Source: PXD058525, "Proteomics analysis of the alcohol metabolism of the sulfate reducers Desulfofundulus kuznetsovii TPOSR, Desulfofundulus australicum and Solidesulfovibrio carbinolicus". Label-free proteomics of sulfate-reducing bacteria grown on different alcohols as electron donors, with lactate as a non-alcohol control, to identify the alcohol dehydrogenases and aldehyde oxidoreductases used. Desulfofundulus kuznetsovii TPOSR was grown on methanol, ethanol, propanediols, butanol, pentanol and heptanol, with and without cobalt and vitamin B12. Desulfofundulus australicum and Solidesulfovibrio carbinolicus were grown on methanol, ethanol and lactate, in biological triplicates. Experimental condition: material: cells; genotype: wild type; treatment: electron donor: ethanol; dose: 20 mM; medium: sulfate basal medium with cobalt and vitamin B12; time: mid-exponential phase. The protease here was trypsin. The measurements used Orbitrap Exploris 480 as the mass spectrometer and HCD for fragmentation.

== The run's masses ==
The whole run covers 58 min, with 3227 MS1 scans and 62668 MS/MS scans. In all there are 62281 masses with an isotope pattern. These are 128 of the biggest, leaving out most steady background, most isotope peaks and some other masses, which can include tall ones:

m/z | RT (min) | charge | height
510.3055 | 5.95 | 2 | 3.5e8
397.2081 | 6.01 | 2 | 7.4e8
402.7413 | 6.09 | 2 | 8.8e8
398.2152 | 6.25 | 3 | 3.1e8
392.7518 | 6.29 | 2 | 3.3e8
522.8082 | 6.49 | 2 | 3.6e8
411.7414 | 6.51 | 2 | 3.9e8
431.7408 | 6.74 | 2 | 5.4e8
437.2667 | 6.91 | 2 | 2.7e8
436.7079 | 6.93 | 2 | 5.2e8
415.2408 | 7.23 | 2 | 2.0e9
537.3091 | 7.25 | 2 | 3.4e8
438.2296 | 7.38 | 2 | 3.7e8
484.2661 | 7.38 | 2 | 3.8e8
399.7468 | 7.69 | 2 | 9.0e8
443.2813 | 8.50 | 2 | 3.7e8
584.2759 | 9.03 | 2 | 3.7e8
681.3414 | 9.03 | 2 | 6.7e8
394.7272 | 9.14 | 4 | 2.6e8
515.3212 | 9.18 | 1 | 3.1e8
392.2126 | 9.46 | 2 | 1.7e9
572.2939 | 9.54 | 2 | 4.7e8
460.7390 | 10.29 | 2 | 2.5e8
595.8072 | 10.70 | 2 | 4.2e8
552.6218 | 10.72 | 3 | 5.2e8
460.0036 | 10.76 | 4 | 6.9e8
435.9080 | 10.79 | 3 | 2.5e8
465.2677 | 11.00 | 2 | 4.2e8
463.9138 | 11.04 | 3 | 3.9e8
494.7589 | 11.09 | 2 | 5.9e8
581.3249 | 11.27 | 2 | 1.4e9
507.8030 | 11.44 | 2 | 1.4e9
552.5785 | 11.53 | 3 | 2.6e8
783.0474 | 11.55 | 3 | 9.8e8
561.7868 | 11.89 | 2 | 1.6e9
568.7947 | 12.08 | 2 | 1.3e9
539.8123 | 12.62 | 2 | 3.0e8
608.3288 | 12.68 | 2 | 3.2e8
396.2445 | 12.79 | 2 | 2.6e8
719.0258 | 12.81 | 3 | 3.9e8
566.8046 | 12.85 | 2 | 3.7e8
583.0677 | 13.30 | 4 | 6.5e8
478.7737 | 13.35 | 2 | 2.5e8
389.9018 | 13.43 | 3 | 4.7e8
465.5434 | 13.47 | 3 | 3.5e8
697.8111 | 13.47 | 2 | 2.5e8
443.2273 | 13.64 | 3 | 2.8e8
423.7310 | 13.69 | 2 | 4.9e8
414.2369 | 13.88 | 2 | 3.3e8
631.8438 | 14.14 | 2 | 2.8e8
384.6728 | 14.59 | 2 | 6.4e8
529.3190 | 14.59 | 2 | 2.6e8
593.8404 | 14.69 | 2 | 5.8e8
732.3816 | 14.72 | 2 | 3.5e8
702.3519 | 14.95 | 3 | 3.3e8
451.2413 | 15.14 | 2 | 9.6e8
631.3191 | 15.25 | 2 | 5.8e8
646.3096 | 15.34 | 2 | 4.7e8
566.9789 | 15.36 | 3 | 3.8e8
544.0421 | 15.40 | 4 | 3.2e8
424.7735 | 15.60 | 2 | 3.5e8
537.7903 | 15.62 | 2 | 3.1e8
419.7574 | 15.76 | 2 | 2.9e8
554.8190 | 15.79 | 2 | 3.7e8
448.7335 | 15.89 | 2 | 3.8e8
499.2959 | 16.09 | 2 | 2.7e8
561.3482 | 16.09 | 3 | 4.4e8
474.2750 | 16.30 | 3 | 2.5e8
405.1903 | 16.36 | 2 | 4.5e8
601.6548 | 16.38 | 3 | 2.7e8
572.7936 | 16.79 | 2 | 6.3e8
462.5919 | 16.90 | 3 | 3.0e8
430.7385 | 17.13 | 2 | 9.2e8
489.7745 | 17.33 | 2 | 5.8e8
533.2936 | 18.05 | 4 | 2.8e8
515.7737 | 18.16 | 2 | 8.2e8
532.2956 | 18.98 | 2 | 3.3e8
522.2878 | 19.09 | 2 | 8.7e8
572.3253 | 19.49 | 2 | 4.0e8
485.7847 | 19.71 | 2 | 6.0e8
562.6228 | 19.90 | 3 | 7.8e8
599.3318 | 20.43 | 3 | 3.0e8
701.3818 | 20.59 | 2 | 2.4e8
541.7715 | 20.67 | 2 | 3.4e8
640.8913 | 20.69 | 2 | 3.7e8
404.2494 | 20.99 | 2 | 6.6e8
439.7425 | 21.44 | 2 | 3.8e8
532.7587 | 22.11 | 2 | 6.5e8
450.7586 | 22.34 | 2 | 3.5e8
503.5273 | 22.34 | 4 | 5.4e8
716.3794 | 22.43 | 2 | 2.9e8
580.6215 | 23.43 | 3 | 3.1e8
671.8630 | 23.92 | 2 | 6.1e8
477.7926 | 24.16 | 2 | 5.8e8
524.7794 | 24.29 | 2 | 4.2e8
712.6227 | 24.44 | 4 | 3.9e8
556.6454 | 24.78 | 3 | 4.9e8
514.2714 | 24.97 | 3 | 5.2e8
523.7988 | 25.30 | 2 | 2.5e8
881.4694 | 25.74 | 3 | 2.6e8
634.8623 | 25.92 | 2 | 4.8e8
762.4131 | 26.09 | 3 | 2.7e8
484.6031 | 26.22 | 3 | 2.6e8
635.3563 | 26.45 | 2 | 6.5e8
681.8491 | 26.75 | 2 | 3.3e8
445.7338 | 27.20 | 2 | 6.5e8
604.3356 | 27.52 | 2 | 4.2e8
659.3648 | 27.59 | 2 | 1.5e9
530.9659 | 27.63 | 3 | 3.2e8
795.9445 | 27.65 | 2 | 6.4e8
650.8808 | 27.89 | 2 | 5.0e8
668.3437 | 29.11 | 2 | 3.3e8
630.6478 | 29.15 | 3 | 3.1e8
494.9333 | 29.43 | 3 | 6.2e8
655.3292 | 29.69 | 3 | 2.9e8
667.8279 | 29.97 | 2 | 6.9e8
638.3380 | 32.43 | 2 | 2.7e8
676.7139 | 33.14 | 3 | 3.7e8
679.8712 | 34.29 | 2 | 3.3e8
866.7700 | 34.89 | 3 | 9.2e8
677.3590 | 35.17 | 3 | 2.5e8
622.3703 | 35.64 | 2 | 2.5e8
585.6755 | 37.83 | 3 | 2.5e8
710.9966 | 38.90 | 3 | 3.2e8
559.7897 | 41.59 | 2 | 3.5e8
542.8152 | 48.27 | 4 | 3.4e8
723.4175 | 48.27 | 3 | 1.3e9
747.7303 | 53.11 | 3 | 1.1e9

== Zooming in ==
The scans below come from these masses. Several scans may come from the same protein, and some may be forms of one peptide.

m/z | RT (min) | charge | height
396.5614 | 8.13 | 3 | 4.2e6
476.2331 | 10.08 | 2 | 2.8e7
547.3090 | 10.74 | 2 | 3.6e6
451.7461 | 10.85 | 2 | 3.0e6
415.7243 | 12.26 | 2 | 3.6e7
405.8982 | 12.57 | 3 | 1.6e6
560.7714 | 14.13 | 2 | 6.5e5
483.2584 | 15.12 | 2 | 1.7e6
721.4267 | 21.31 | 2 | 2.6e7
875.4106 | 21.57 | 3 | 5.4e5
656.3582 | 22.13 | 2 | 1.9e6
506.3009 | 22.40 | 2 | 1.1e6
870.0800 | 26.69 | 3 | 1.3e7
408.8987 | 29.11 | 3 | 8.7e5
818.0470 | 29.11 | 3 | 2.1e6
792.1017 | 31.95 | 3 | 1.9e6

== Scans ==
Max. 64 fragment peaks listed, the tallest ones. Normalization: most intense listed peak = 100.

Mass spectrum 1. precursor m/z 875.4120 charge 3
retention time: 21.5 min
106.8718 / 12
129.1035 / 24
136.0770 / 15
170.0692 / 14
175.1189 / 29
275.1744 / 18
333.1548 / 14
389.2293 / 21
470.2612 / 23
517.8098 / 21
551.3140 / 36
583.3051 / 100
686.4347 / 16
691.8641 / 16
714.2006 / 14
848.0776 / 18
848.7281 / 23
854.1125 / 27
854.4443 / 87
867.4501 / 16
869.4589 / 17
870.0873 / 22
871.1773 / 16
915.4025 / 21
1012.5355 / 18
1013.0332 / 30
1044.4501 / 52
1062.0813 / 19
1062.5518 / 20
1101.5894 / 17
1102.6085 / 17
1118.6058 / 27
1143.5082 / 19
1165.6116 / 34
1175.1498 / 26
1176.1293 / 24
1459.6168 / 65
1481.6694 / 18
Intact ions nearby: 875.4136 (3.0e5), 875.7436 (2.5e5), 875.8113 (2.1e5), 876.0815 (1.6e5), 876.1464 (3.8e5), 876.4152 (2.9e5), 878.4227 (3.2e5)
Fragment matches: 175.1189: y1 | 470.2612: y7 2+ | 1165.6116: y9 | 583.3051: y9 2+ | 915.4025: b7 | 1044.4501: b8 | 1143.5082: b9 | 1459.6168: b12 | 136.0770: imm. Y
Candidate: RVDWNDEEVNSDPEYM(ox)KNLVR - probable

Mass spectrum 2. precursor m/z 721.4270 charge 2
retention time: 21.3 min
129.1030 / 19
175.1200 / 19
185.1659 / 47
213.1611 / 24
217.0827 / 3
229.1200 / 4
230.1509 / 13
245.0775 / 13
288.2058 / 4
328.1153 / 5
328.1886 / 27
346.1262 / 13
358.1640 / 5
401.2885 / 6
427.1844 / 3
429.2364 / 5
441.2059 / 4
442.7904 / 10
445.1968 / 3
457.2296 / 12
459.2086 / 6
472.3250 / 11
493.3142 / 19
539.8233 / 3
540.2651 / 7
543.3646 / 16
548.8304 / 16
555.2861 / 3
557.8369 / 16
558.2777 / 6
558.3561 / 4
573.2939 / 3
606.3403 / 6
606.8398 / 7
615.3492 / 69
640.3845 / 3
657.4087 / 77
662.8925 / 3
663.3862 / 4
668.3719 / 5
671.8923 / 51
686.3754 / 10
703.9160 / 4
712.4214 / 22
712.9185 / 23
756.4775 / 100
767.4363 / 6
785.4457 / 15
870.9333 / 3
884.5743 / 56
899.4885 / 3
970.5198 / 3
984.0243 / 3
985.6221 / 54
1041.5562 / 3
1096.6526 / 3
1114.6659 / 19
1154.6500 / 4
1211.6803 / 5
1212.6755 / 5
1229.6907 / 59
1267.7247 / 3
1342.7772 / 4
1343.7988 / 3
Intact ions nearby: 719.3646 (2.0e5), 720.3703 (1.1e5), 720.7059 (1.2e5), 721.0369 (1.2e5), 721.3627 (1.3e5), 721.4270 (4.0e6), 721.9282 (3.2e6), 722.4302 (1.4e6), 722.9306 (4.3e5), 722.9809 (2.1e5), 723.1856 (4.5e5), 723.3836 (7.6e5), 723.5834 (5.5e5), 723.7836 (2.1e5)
Fragment matches: 175.1200: y1 | 288.2058: y2 | 401.2885: y3 | 472.3250: y4 | 543.3646: y5 | 657.4087: y6 | 756.4775: y7 | 884.5743: y8 | 442.7904: y8 2+ | 985.6221: y9 | 493.3142: y9 2+ | 1114.6659: y10 | 557.8369: y10 2+ | 1229.6907: y11 | 615.3492: y11 2+ | 1342.7772: y12 | 671.8923: y12 2+ | 213.1611: b2 | 328.1886: b3 | 457.2296: b4 | 558.2777: b5 | 686.3754: b6 | 785.4457: b7 | 899.4885: b8 | 970.5198: b9 | 1041.5562: b10 | 1154.6500: b11 | 1267.7247: b12 | 640.3845: y6-NH3 | 1096.6526: y10-H2O | 548.8304: y10-H2O 2+ | 1211.6803: y11-H2O | 1212.6755: y11-NH3 | 606.3403: y11-H2O 2+ | 606.8398: y11-NH3 2+ | 662.8925: y12-H2O 2+ | 540.2651: b5-H2O | 668.3719: b6-H2O | 767.4363: b7-H2O | 185.1659: a2 | 429.2364: a4 | 712.4214: p-H2O 2+ | 712.9185: p-NH3 2+ | 217.0827: internal DE-CO | 229.1200: internal LD | 230.1509: internal TK | 245.0775: internal DE | 328.1153: internal DET-H2O | 346.1262: internal DET | 358.1640: internal LDE | 459.2086: internal LDET
Candidate: VLDETKVNAALIR - confident

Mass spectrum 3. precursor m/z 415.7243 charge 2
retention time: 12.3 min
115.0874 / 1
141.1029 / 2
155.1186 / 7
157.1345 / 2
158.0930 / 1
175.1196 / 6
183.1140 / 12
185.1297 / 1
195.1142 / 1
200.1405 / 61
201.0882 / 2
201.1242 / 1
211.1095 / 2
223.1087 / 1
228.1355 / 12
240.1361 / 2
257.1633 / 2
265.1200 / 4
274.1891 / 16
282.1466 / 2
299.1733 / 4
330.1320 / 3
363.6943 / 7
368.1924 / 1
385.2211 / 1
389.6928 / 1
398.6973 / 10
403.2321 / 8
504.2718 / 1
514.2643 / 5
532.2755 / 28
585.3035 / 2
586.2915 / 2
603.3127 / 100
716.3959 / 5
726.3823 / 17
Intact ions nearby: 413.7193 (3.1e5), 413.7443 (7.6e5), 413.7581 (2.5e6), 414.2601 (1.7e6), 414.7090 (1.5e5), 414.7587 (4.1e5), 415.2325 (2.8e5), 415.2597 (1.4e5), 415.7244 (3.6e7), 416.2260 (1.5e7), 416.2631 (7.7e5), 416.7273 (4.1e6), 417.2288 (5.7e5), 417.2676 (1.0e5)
Fragment matches: 175.1196: y1 | 274.1891: y2 | 403.2321: y3 | 532.2755: y4 | 603.3127: y5 | 716.3959: y6 | 228.1355: b2 | 299.1733: b3 | 158.0930: y1-NH3 | 257.1633: y2-NH3 | 385.2211: y3-H2O | 514.2643: y4-H2O | 585.3035: y5-H2O | 586.2915: y5-NH3 | 211.1095: b2-NH3 | 282.1466: b3-NH3 | 200.1405: a2 | 157.1345: internal LA-CO | 185.1297: internal LA | 201.0882: internal AE | 330.1320: internal AEE
Candidate: NLAEEVR - confident

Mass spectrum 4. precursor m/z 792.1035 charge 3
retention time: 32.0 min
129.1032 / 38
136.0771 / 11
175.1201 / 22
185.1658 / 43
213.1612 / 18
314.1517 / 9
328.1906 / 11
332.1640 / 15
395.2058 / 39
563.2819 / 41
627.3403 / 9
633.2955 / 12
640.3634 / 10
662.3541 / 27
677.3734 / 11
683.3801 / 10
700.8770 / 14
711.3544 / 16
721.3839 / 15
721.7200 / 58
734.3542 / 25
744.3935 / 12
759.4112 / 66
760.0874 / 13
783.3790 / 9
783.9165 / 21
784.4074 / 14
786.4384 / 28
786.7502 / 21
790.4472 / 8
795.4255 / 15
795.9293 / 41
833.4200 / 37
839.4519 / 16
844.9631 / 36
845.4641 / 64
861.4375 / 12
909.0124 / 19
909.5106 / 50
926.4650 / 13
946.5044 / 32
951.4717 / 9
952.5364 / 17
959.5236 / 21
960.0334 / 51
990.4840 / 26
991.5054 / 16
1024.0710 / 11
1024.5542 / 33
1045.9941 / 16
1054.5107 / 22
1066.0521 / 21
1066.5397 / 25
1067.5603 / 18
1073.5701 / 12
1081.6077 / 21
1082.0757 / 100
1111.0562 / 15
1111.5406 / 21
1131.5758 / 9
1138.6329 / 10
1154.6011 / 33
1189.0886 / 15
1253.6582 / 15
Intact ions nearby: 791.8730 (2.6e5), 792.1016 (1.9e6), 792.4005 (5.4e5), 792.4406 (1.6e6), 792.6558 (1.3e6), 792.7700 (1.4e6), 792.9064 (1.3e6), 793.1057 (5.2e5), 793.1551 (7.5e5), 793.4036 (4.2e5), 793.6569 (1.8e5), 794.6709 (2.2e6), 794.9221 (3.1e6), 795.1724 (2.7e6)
Compared with scan 2, this peptide measures about 932.45 Da heavier. The peaks in common include that scan's b2, b3 and y1. Moved by the same mass, divided by the ion's charge: scan 2's y8 2+ to 909.0124 (y16 2+ here).
Fragment matches: 175.1201: y1 | 395.2058: y3 | 795.4255: y14 2+ | 844.9631: y15 2+ | 909.0124: y16 2+ | 721.3839: y19 3+ | 213.1612: b2 | 328.1906: b3 | 185.1658: a2 | 136.0771: imm. Y | 845.4641: y15 2+ isotope
Candidate: VLDETKVNAALIREVVNDGYR - probable

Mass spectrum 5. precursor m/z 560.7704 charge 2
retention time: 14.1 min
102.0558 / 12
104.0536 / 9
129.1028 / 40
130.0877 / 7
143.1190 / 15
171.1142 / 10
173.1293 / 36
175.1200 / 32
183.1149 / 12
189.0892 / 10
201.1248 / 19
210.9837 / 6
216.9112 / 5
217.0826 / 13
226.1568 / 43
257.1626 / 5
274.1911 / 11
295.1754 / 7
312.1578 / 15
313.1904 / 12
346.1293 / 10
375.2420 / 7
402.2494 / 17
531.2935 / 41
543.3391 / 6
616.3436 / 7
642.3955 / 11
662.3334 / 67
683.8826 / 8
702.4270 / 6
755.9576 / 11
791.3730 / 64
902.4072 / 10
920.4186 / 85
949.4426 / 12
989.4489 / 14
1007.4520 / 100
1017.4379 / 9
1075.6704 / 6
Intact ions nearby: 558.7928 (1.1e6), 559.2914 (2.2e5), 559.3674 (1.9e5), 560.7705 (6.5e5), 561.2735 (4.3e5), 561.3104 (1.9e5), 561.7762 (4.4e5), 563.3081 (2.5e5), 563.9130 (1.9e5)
Fragment matches: 175.1200: y1 | 274.1911: y2 | 402.2494: y3 | 531.2935: y4 | 662.3334: y5 | 791.3730: y6 | 920.4186: y7 | 1007.4520: y8 | 201.1248: b2 | 257.1626: y2-NH3 | 902.4072: y7-H2O | 989.4489: y8-H2O | 183.1149: b2-H2O | 312.1578: b3-H2O | 173.1293: a2 | 189.0892: internal SE-CO | 217.0826: internal SE | 346.1293: internal SEE | 102.0558: imm. E | 104.0536: imm. M
Candidate: LSEEMEQVR - confident

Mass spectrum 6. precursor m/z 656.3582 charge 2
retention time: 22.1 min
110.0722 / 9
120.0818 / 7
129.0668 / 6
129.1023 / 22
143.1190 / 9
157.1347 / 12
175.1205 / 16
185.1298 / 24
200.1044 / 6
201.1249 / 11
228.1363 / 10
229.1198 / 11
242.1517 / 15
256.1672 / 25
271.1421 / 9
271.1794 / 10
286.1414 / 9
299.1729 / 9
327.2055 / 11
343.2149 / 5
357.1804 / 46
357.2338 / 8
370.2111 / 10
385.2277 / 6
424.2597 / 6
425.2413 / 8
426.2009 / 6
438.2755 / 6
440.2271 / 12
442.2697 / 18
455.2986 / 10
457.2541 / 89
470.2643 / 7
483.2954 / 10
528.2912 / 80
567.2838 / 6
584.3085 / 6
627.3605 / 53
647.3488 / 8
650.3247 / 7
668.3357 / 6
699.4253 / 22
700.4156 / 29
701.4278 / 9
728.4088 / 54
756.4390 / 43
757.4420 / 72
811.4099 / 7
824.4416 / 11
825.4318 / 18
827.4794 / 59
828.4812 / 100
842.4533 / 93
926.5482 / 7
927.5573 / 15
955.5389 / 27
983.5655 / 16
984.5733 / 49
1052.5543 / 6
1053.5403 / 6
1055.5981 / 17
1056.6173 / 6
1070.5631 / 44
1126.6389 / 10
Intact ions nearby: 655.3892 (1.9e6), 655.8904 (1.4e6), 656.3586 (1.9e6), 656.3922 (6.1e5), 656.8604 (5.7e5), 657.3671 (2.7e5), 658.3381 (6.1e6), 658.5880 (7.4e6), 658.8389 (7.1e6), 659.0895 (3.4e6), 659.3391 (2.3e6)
Fragment matches: 175.1205: y1 | 457.2541: y4 | 528.2912: y5 | 627.3605: y6 | 728.4088: y7 | 842.4533: y8 | 955.5389: y9 | 1070.5631: y10 | 129.0668: b2 | 242.1517: b3 | 357.1804: b4 | 470.2643: b5 | 584.3085: b6 | 440.2271: y4-NH3 | 824.4416: y8-H2O | 825.4318: y8-NH3 | 1052.5543: y10-H2O | 1053.5403: y10-NH3 | 567.2838: b6-NH3 | 668.3357: b7-NH3 | 442.2697: a5 | 647.3488: p-H2O 2+ | 201.1249: internal TV | 228.1363: internal LN | 229.1198: internal ID | 286.1414: internal GID
Candidate: AGIDLNTVAPGQR - confident
Probably co-isolated: LAAAGVAGPGSLAVR (2+, m/z 655.39): 185.1298: b2 | 256.1672: b3 | 327.2055: b4 | 483.2954: b6 | 756.4390: y8 | 827.4794: y9 | 926.5482: y10 | 983.5655: y11

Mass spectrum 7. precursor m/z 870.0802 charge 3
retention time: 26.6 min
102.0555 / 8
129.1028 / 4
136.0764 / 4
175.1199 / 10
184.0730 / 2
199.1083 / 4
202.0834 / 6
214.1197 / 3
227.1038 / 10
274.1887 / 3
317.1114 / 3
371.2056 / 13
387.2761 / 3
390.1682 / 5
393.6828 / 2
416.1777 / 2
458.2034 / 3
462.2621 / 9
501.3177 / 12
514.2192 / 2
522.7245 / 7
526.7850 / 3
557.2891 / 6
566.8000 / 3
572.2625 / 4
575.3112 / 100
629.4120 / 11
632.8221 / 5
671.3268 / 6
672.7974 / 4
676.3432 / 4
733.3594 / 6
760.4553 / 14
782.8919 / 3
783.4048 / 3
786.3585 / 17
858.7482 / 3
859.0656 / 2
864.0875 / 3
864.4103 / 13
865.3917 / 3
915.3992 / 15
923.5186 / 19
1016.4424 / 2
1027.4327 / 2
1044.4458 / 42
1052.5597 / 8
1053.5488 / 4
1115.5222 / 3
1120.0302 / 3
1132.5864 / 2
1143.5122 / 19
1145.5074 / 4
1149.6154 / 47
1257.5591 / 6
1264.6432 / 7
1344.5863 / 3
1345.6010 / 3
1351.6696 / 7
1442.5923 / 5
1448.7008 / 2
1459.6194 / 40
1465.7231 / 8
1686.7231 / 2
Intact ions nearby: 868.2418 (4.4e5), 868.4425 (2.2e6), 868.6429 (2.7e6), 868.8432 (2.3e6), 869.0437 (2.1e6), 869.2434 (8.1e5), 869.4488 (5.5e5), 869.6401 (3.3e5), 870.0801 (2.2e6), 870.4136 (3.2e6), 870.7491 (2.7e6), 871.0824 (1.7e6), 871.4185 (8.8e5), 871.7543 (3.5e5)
Against scan 1, the neutral mass is about 16.00 Da lighter. The peaks in common include that scan's b7, b8, b9, b12 and y1. Moved by the same mass, divided by the ion's charge: that scan's y7 2+ to 462.2621, y9 to 1149.6154, y9 2+ to 575.3112.
Fragment matches: 175.1199: y1 | 274.1887: y2 | 387.2761: y3 | 501.3177: y4 | 629.4120: y5 | 760.4553: y6 | 923.5186: y7 | 462.2621: y7 2+ | 1052.5597: y8 | 526.7850: y8 2+ | 1149.6154: y9 | 575.3112: y9 2+ | 1264.6432: y10 | 632.8221: y10 2+ | 1351.6696: y11 | 676.3432: y11 2+ | 1465.7231: y12 | 733.3594: y12 2+ | 782.8919: y13 2+ | 371.2056: b3 | 557.2891: b4 | 671.3268: b5 | 786.3585: b6 | 393.6828: b6 2+ | 915.3992: b7 | 458.2034: b7 2+ | 1044.4458: b8 | 522.7245: b8 2+ | 1143.5122: b9 | 572.2625: b9 2+ | 1257.5591: b10 | 1344.5863: b11 | 672.7974: b11 2+ | 1459.6194: b12 | 1132.5864: y9-NH3 | 566.8000: y9-NH3 2+ | 1448.7008: y12-NH3 | 1442.5923: b12-NH3 | 1016.4424: a8 | 1115.5222: a9 | 864.4103: p-NH3 3+ | 184.0730: internal NS-H2O | 199.1083: internal PE-CO | 202.0834: internal NS | 214.1197: internal VN | 227.1038: internal PE | 317.1114: internal NSD | 390.1682: internal PEY | 416.1777: internal VNSD | 102.0555: imm. E | 136.0764: imm. Y | 1345.6010: b11 isotope
Candidate: RVDWNDEEVNSDPEYMKNLVR - confident

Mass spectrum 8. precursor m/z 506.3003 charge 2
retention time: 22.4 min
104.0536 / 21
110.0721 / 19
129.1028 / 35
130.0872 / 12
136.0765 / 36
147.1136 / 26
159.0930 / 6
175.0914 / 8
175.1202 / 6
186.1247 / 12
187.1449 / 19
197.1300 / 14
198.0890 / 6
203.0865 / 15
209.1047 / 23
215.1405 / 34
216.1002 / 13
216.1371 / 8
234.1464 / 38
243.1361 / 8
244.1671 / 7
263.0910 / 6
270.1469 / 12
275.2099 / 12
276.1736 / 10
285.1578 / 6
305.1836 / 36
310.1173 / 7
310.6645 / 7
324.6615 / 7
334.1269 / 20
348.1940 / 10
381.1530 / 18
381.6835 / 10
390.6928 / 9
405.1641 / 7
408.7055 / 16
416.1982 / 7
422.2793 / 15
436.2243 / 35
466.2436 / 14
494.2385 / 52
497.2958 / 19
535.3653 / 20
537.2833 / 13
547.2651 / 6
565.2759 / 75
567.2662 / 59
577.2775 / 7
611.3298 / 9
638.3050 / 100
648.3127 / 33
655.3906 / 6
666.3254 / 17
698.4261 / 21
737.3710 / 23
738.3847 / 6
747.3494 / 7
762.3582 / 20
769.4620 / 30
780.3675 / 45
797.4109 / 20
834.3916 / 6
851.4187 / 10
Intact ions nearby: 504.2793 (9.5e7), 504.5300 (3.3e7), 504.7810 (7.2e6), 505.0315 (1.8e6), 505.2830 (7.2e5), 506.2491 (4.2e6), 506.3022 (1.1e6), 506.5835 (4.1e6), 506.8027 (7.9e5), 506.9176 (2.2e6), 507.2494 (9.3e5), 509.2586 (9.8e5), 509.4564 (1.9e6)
Fragment matches: 147.1136: y1 | 275.2099: y2 | 422.2793: y3 | 535.3653: y4 | 698.4261: y5 | 769.4620: y6 | 243.1361: b2 | 129.1028: y1-H2O | 130.0872: y1-NH3 | 215.1405: a2 | 497.2958: p-H2O 2+ | 136.0765: imm. Y
Candidate: ELAYLFKK - probable
Probably co-isolated: AHGDLATNVAMMASK (3+, m/z 506.25): 209.1047: b2 | 234.1464: y2 | 305.1836: y3 | 381.1530: b4 | 436.2243: y4 | 494.2385: b5 | 565.2759: b6 | 567.2662: y5 | 638.3050: y6 | 666.3254: b7 | 737.3710: y7 | 780.3675: b8 | 851.4187: y8

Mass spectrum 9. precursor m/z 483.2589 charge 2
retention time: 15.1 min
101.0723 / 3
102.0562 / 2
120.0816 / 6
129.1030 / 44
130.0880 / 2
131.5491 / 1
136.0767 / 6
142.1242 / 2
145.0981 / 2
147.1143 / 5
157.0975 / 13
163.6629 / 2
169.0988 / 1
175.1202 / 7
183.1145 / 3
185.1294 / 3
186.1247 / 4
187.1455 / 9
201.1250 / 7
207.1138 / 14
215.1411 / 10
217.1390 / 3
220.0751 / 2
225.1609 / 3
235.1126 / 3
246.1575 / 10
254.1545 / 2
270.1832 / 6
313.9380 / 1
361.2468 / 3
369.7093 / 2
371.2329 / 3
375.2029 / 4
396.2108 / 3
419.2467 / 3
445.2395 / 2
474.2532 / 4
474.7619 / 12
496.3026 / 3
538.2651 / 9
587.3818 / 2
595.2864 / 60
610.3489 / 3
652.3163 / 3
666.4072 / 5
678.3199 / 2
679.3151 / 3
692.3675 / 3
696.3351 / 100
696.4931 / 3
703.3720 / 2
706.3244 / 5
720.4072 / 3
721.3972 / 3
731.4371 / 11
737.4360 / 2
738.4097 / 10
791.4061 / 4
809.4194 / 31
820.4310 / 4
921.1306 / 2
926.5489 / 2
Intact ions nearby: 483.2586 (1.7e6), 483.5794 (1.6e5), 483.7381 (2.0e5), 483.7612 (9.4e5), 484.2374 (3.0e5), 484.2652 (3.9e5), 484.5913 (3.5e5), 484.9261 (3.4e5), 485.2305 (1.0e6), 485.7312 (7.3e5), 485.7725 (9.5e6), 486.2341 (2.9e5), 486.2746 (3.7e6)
Fragment matches: 175.1202: y1 | 246.1575: y2 | 375.2029: y3 | 538.2651: y4 | 595.2864: y5 | 696.3351: y6 | 809.4194: y7 | 157.0975: b2 | 270.1832: b3 | 371.2329: b4 | 678.3199: y6-H2O | 679.3151: y6-NH3 | 396.2108: y7-H2O 2+ | 129.1030: a2 | 474.2532: p-H2O 2+ | 187.1455: internal IT-CO | 215.1411: internal IT | 102.0562: imm. E | 136.0767: imm. Y
Candidate: GVITGYEAR - confident

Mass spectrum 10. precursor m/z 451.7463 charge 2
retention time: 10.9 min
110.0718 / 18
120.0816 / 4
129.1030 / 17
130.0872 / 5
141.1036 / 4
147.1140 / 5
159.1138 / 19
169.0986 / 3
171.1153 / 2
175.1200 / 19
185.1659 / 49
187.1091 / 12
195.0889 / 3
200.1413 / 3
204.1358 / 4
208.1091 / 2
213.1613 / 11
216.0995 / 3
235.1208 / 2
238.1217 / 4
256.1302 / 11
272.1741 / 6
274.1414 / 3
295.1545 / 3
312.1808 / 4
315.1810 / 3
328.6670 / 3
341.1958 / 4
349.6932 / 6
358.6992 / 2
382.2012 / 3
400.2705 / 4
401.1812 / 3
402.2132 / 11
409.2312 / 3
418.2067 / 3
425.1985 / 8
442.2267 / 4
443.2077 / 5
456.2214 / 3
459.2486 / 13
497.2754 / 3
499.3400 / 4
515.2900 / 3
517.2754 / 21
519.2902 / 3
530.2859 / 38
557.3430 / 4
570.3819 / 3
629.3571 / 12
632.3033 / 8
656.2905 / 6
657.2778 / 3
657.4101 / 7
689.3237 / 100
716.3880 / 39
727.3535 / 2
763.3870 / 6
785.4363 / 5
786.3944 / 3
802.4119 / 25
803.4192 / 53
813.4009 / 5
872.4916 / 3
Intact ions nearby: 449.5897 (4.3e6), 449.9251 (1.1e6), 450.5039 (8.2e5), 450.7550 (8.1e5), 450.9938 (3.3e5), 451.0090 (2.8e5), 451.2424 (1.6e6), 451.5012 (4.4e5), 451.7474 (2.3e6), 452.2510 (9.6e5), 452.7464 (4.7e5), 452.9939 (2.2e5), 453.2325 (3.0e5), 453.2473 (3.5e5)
Fragment matches: 175.1200: y1 | 312.1808: y2 | 459.2486: y3 | 530.2859: y4 | 629.3571: y5 | 315.1810: y5 2+ | 716.3880: y6 | 358.6992: y6 2+ | 803.4192: y7 | 402.2132: y7 2+ | 187.1091: b2 | 274.1414: b3 | 295.1545: y2-NH3 | 442.2267: y3-NH3 | 349.6932: y6-H2O 2+ | 786.3944: y7-NH3 | 169.0986: b2-H2O | 256.1302: b3-H2O | 159.1138: a2 | 171.1153: internal VA | 110.0718: imm. H | 120.0816: imm. F
Candidate: VSSVAFHR - confident

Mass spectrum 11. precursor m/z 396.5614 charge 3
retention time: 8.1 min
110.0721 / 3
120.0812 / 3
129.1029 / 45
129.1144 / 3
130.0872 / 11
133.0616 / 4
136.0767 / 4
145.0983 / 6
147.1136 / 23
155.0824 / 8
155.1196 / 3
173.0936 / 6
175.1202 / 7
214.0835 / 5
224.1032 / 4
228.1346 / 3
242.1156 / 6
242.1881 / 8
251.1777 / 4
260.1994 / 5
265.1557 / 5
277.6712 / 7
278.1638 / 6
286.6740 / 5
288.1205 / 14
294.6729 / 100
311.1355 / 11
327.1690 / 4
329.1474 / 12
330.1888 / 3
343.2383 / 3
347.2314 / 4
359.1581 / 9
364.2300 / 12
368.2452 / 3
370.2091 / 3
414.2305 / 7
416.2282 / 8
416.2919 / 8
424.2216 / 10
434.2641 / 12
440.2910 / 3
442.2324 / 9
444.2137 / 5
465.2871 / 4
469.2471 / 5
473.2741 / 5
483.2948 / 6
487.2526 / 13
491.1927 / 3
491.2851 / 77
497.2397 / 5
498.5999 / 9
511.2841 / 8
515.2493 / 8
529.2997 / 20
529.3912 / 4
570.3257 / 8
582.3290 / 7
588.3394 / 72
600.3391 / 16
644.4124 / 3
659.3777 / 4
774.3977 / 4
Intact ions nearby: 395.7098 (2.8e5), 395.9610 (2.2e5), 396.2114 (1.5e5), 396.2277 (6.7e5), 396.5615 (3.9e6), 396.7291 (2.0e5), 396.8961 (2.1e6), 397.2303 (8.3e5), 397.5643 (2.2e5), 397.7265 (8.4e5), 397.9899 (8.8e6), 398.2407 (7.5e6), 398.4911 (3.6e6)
Fragment matches: 147.1136: y1 | 260.1994: y2 | 347.2314: y3 | 434.2641: y4 | 491.2851: y5 | 588.3394: y6 | 294.6729: y6 2+ | 659.3777: y7 | 330.1888: y7 2+ | 774.3977: y8 | 242.1881: b2 | 343.2383: b3 | 529.2997: b5 | 265.1557: b5 2+ | 600.3391: b6 | 129.1029: y1-H2O | 130.0872: y1-NH3 | 473.2741: y5-H2O | 570.3257: y6-H2O | 582.3290: b6-H2O | 145.0983: internal TA-CO | 155.0824: internal PG | 173.0936: internal TA | 224.1032: internal PGS-H2O | 242.1156: internal PGS | 288.1205: internal TAD | 329.1474: internal PGSS | 359.1581: internal TADA | 442.2324: internal PGSSI
Candidate: LKTADAPGSSIK - confident

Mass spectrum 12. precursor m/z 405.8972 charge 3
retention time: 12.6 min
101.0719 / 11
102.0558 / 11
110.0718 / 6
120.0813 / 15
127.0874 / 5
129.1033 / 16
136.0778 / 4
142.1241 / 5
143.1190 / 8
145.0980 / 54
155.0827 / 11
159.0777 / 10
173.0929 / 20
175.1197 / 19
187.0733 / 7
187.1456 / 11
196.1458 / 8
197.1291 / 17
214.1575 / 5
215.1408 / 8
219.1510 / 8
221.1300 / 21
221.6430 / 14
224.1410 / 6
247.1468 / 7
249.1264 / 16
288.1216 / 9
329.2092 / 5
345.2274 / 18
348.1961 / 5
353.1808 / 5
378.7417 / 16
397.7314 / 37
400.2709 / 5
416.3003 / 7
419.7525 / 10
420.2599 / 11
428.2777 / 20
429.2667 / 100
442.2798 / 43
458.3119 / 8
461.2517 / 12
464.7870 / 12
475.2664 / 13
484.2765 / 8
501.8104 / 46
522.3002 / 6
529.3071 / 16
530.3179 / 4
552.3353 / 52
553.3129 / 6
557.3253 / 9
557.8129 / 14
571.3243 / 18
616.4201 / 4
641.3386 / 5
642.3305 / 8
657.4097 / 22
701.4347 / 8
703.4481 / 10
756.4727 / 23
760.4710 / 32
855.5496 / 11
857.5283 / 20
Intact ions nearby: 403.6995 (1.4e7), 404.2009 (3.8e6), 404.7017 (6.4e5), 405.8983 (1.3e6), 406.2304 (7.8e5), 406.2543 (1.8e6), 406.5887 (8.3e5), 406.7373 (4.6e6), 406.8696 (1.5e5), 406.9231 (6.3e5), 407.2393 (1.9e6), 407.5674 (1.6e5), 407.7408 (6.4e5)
Fragment matches: 175.1197: y1 | 416.3003: y3 | 616.4201: y5 | 703.4481: y6 | 760.4710: y7 | 857.5283: y8 | 429.2667: y8 2+ | 464.7870: y9 2+ | 522.3002: y10 2+ | 557.8129: y11 2+ | 173.0929: b2 | 288.1216: b3 | 420.2599: y8-H2O 2+ | 155.0827: b2-H2O | 145.0980: a2
Candidate: TADAPGSSIKLR - confident
Probably co-isolated: LTFVVKEKPR (3+, m/z 406.25): 215.1408: b2 | 400.2709: y3 | 657.4097: y5 | 756.4727: y6 | 855.5496: y7

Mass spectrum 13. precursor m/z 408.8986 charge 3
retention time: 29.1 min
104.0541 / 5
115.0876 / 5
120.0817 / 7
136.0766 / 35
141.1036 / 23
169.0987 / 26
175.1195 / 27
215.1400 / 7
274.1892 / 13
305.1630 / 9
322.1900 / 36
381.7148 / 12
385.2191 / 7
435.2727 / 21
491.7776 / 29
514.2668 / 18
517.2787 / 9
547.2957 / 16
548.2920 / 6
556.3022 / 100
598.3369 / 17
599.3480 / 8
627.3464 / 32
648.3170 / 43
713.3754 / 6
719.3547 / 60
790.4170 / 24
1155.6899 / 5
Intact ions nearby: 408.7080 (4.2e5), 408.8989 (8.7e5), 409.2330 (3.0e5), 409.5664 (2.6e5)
Fragment matches: 175.1195: y1 | 322.1900: y2 | 435.2727: y3 | 598.3369: y4 | 713.3754: y5 | 491.7776: y7 2+ | 556.3022: y8 2+ | 627.3464: b5 | 790.4170: b6 | 305.1630: y2-NH3 | 547.2957: y8-H2O 2+ | 517.2787: b8-NH3 2+ | 215.1400: a2 | 385.2191: internal RLD | 514.2668: internal ERLD | 120.0817: imm. F | 136.0766: imm. Y
Candidate: LERLDYLFR - confident

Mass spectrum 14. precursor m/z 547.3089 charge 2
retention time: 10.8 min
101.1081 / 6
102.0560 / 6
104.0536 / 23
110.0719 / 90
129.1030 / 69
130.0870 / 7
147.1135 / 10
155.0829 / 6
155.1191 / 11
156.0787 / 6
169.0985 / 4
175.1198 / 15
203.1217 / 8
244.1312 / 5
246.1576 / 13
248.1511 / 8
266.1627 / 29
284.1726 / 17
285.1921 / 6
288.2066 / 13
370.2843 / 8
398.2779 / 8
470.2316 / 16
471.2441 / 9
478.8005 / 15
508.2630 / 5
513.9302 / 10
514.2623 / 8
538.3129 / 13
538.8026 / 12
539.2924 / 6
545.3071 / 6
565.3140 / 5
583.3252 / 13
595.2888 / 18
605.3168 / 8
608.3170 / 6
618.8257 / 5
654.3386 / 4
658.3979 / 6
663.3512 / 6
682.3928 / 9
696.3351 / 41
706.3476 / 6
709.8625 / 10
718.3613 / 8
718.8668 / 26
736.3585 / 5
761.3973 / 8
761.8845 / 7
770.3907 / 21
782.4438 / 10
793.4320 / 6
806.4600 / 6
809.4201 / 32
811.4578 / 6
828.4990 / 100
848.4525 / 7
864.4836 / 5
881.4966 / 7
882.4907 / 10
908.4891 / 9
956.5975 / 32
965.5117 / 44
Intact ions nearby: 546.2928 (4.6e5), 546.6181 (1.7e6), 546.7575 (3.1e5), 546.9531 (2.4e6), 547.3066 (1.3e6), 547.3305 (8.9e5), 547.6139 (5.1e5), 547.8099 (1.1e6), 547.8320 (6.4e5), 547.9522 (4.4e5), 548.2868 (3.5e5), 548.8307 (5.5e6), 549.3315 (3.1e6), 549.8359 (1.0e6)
Compared with scan 9, the neutral mass is about 128.10 Da heavier. Shared peaks include that scan's y1, y2, y5, y6 and y7. Shifted by that mass: that scan's b2 to 285.1921 (b3 here), b3 to 398.2779 (b4 here).
Fragment matches: 175.1198: y1 | 246.1576: y2 | 595.2888: y5 | 696.3351: y6 | 809.4201: y7 | 908.4891: y8 | 965.5117: y9 | 285.1921: b3 | 398.2779: b4 | 848.4525: b8 | 169.0985: b2-NH3 | 101.1081: a1 | 370.2843: a4 | 102.0560: imm. E
Candidate: KGVITGYEAR - confident
Probably co-isolated: HKGLIQEIR (2+, m/z 547.33): 266.1627: b2 | 288.2066: y2 | 545.3071: y4 | 806.4600: b7 | 828.4990: y7 | 956.5975: y8

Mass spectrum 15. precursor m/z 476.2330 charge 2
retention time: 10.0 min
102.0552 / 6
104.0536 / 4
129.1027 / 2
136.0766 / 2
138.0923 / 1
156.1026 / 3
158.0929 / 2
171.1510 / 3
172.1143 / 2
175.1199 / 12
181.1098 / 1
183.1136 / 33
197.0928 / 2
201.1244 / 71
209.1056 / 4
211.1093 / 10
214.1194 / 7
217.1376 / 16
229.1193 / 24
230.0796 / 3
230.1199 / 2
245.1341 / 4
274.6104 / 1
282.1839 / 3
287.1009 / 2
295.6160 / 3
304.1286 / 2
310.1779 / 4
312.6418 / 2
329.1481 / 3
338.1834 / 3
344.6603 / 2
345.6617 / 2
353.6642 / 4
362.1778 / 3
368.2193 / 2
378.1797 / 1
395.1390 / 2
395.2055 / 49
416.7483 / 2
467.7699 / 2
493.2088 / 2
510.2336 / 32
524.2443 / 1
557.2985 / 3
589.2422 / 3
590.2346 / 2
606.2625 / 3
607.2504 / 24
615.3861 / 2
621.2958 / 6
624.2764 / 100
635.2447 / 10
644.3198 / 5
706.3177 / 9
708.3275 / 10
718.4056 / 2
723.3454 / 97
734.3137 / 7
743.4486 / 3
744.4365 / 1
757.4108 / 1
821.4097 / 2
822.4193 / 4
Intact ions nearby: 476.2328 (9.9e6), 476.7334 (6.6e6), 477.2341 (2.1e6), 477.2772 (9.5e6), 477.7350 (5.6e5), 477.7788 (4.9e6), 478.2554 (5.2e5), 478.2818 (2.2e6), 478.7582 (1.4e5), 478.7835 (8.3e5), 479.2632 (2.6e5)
Fragment matches: 175.1199: y1 | 338.1834: y2 | 395.2055: y3 | 510.2336: y4 | 624.2764: y5 | 312.6418: y5 2+ | 723.3454: y6 | 362.1778: y6 2+ | 822.4193: y7 | 229.1193: b2 | 158.0929: y1-NH3 | 378.1797: y3-NH3 | 493.2088: y4-NH3 | 606.2625: y5-H2O | 607.2504: y5-NH3 | 304.1286: y5-NH3 2+ | 706.3177: y6-NH3 | 353.6642: y6-NH3 2+ | 211.1093: b2-H2O | 310.1779: b3-H2O | 102.0552: a1 | 201.1244: a2 | 214.1194: internal VN | 230.0796: internal ND | 287.1009: internal NDG | 329.1481: internal VND | 136.0766: imm. Y | 230.1199: b2 isotope
Candidate: EVVNDGYR - confident

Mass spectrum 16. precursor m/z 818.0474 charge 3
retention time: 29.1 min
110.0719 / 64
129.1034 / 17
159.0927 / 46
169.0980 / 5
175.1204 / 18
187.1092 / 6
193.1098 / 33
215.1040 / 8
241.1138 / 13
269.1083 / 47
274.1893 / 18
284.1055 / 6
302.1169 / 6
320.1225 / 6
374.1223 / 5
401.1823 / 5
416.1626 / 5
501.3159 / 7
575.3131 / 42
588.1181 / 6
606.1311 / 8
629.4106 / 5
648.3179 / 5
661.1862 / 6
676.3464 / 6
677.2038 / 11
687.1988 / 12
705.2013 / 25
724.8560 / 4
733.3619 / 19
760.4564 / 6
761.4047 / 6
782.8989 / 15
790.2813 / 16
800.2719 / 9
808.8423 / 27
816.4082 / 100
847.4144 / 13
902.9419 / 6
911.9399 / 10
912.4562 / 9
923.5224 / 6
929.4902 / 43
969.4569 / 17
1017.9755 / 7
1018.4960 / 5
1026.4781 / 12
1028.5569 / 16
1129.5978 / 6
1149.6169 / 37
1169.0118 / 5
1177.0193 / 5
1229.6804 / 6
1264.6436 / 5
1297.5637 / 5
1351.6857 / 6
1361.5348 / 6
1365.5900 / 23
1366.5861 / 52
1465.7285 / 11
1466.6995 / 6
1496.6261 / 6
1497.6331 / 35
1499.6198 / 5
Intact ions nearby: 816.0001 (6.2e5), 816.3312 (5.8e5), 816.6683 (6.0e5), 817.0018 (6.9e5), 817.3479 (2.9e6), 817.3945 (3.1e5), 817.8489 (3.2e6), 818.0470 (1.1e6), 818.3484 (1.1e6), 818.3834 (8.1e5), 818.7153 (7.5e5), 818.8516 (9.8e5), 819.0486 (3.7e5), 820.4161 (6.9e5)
Against scan 7, the neutral mass is about 156.10 Da lighter. Shared peaks include scan 7's y9, y9 2+, y10, y11, y11 2+, y12, y12 2+ and y13 2+. Shifted by that mass: that scan's b3 to 215.1040 (b2 here), b4 to 401.1823 (b3 here).
Fragment matches: 175.1204: y1 | 274.1893: y2 | 501.3159: y4 | 629.4106: y5 | 760.4564: y6 | 923.5224: y7 | 1149.6169: y9 | 575.3131: y9 2+ | 1264.6436: y10 | 1351.6857: y11 | 676.3464: y11 2+ | 1465.7285: y12 | 733.3619: y12 2+ | 782.8989: y13 2+ | 847.4144: y14 2+ | 911.9399: y15 2+ | 969.4569: y16 2+ | 1026.4781: y17 2+ | 1177.0193: y19 2+ | 215.1040: b2 | 401.1823: b3 | 724.8560: y12-NH3 2+ | 902.9419: y15-H2O 2+ | 1017.9755: y17-NH3 2+ | 187.1092: a2 | 374.1223: internal DEE | 416.1626: internal DWN | 159.0927: imm. W
Candidate: VDWNDEEVNSDPEYMKNLVR - confident

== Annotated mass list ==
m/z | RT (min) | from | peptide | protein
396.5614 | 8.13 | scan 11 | LKTADAPGSSIK | Phosphoenolpyruvate synthase (A0A4P6HLI7)
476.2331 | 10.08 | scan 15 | EVVNDGYR | Phosphoenolpyruvate synthase (A0A4P6HLI7)
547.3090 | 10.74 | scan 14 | KGVITGYEAR | Lrp/AsnC family transcriptional regulator (A0A4P6HFW2)
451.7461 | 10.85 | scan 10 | VSSVAFHR | Phosphoenolpyruvate synthase (A0A4P6HLI7)
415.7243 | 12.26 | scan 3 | NLAEEVR | Phosphoenolpyruvate synthase (A0A4P6HLI7)
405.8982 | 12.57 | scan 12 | TADAPGSSIKLR | Phosphoenolpyruvate synthase (A0A4P6HLI7)
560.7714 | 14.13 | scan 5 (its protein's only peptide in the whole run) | LSEEMEQVR | Transcriptional regulator (A0A4P6HHV6) (rests on one peptide)
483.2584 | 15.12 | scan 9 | GVITGYEAR | Lrp/AsnC family transcriptional regulator (A0A4P6HFW2)
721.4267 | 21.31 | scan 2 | VLDETKVNAALIR | Phosphoenolpyruvate synthase (A0A4P6HLI7)
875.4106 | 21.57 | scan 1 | RVDWNDEEVNSDPEYM(ox)KNLVR | Phosphoenolpyruvate synthase (A0A4P6HLI7)
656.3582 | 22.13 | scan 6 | AGIDLNTVAPGQR | Iron hydrogenase (A0A4V0YR31)
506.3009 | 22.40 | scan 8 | ELAYLFKK | Iron hydrogenase (A0A4V0YR31)
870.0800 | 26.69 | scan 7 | RVDWNDEEVNSDPEYMKNLVR | Phosphoenolpyruvate synthase (A0A4P6HLI7)
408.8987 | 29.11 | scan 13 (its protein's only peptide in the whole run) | LERLDYLFR | Uncharacterized protein (A0A4P6HHL1) (rests on one peptide)
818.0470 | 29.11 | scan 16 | VDWNDEEVNSDPEYMKNLVR | Phosphoenolpyruvate synthase (A0A4P6HLI7)
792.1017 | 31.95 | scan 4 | VLDETKVNAALIREVVNDGYR | Phosphoenolpyruvate synthase (A0A4P6HLI7)

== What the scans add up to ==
- Scans 1, 2, 3, 4, 7, 10, 11, 12, 15 and 16: 9 peptides of Phosphoenolpyruvate synthase (C3Y92_12885, A0A4P6HLI7, Solidesulfovibrio carbinolicus). These scans cover residues 73-143 of its 1195 residues.
- Scans 6 and 8: 2 peptides of Iron hydrogenase (C3Y92_14580, A0A4V0YR31, Solidesulfovibrio carbinolicus). These scans cover residues 262-282 of its 421 residues.
- Scans 9 and 14: 2 peptides of Lrp/AsnC family transcriptional regulator (C3Y92_01285, A0A4P6HFW2, Solidesulfovibrio carbinolicus). These scans cover residues 45-54 of its 157 residues.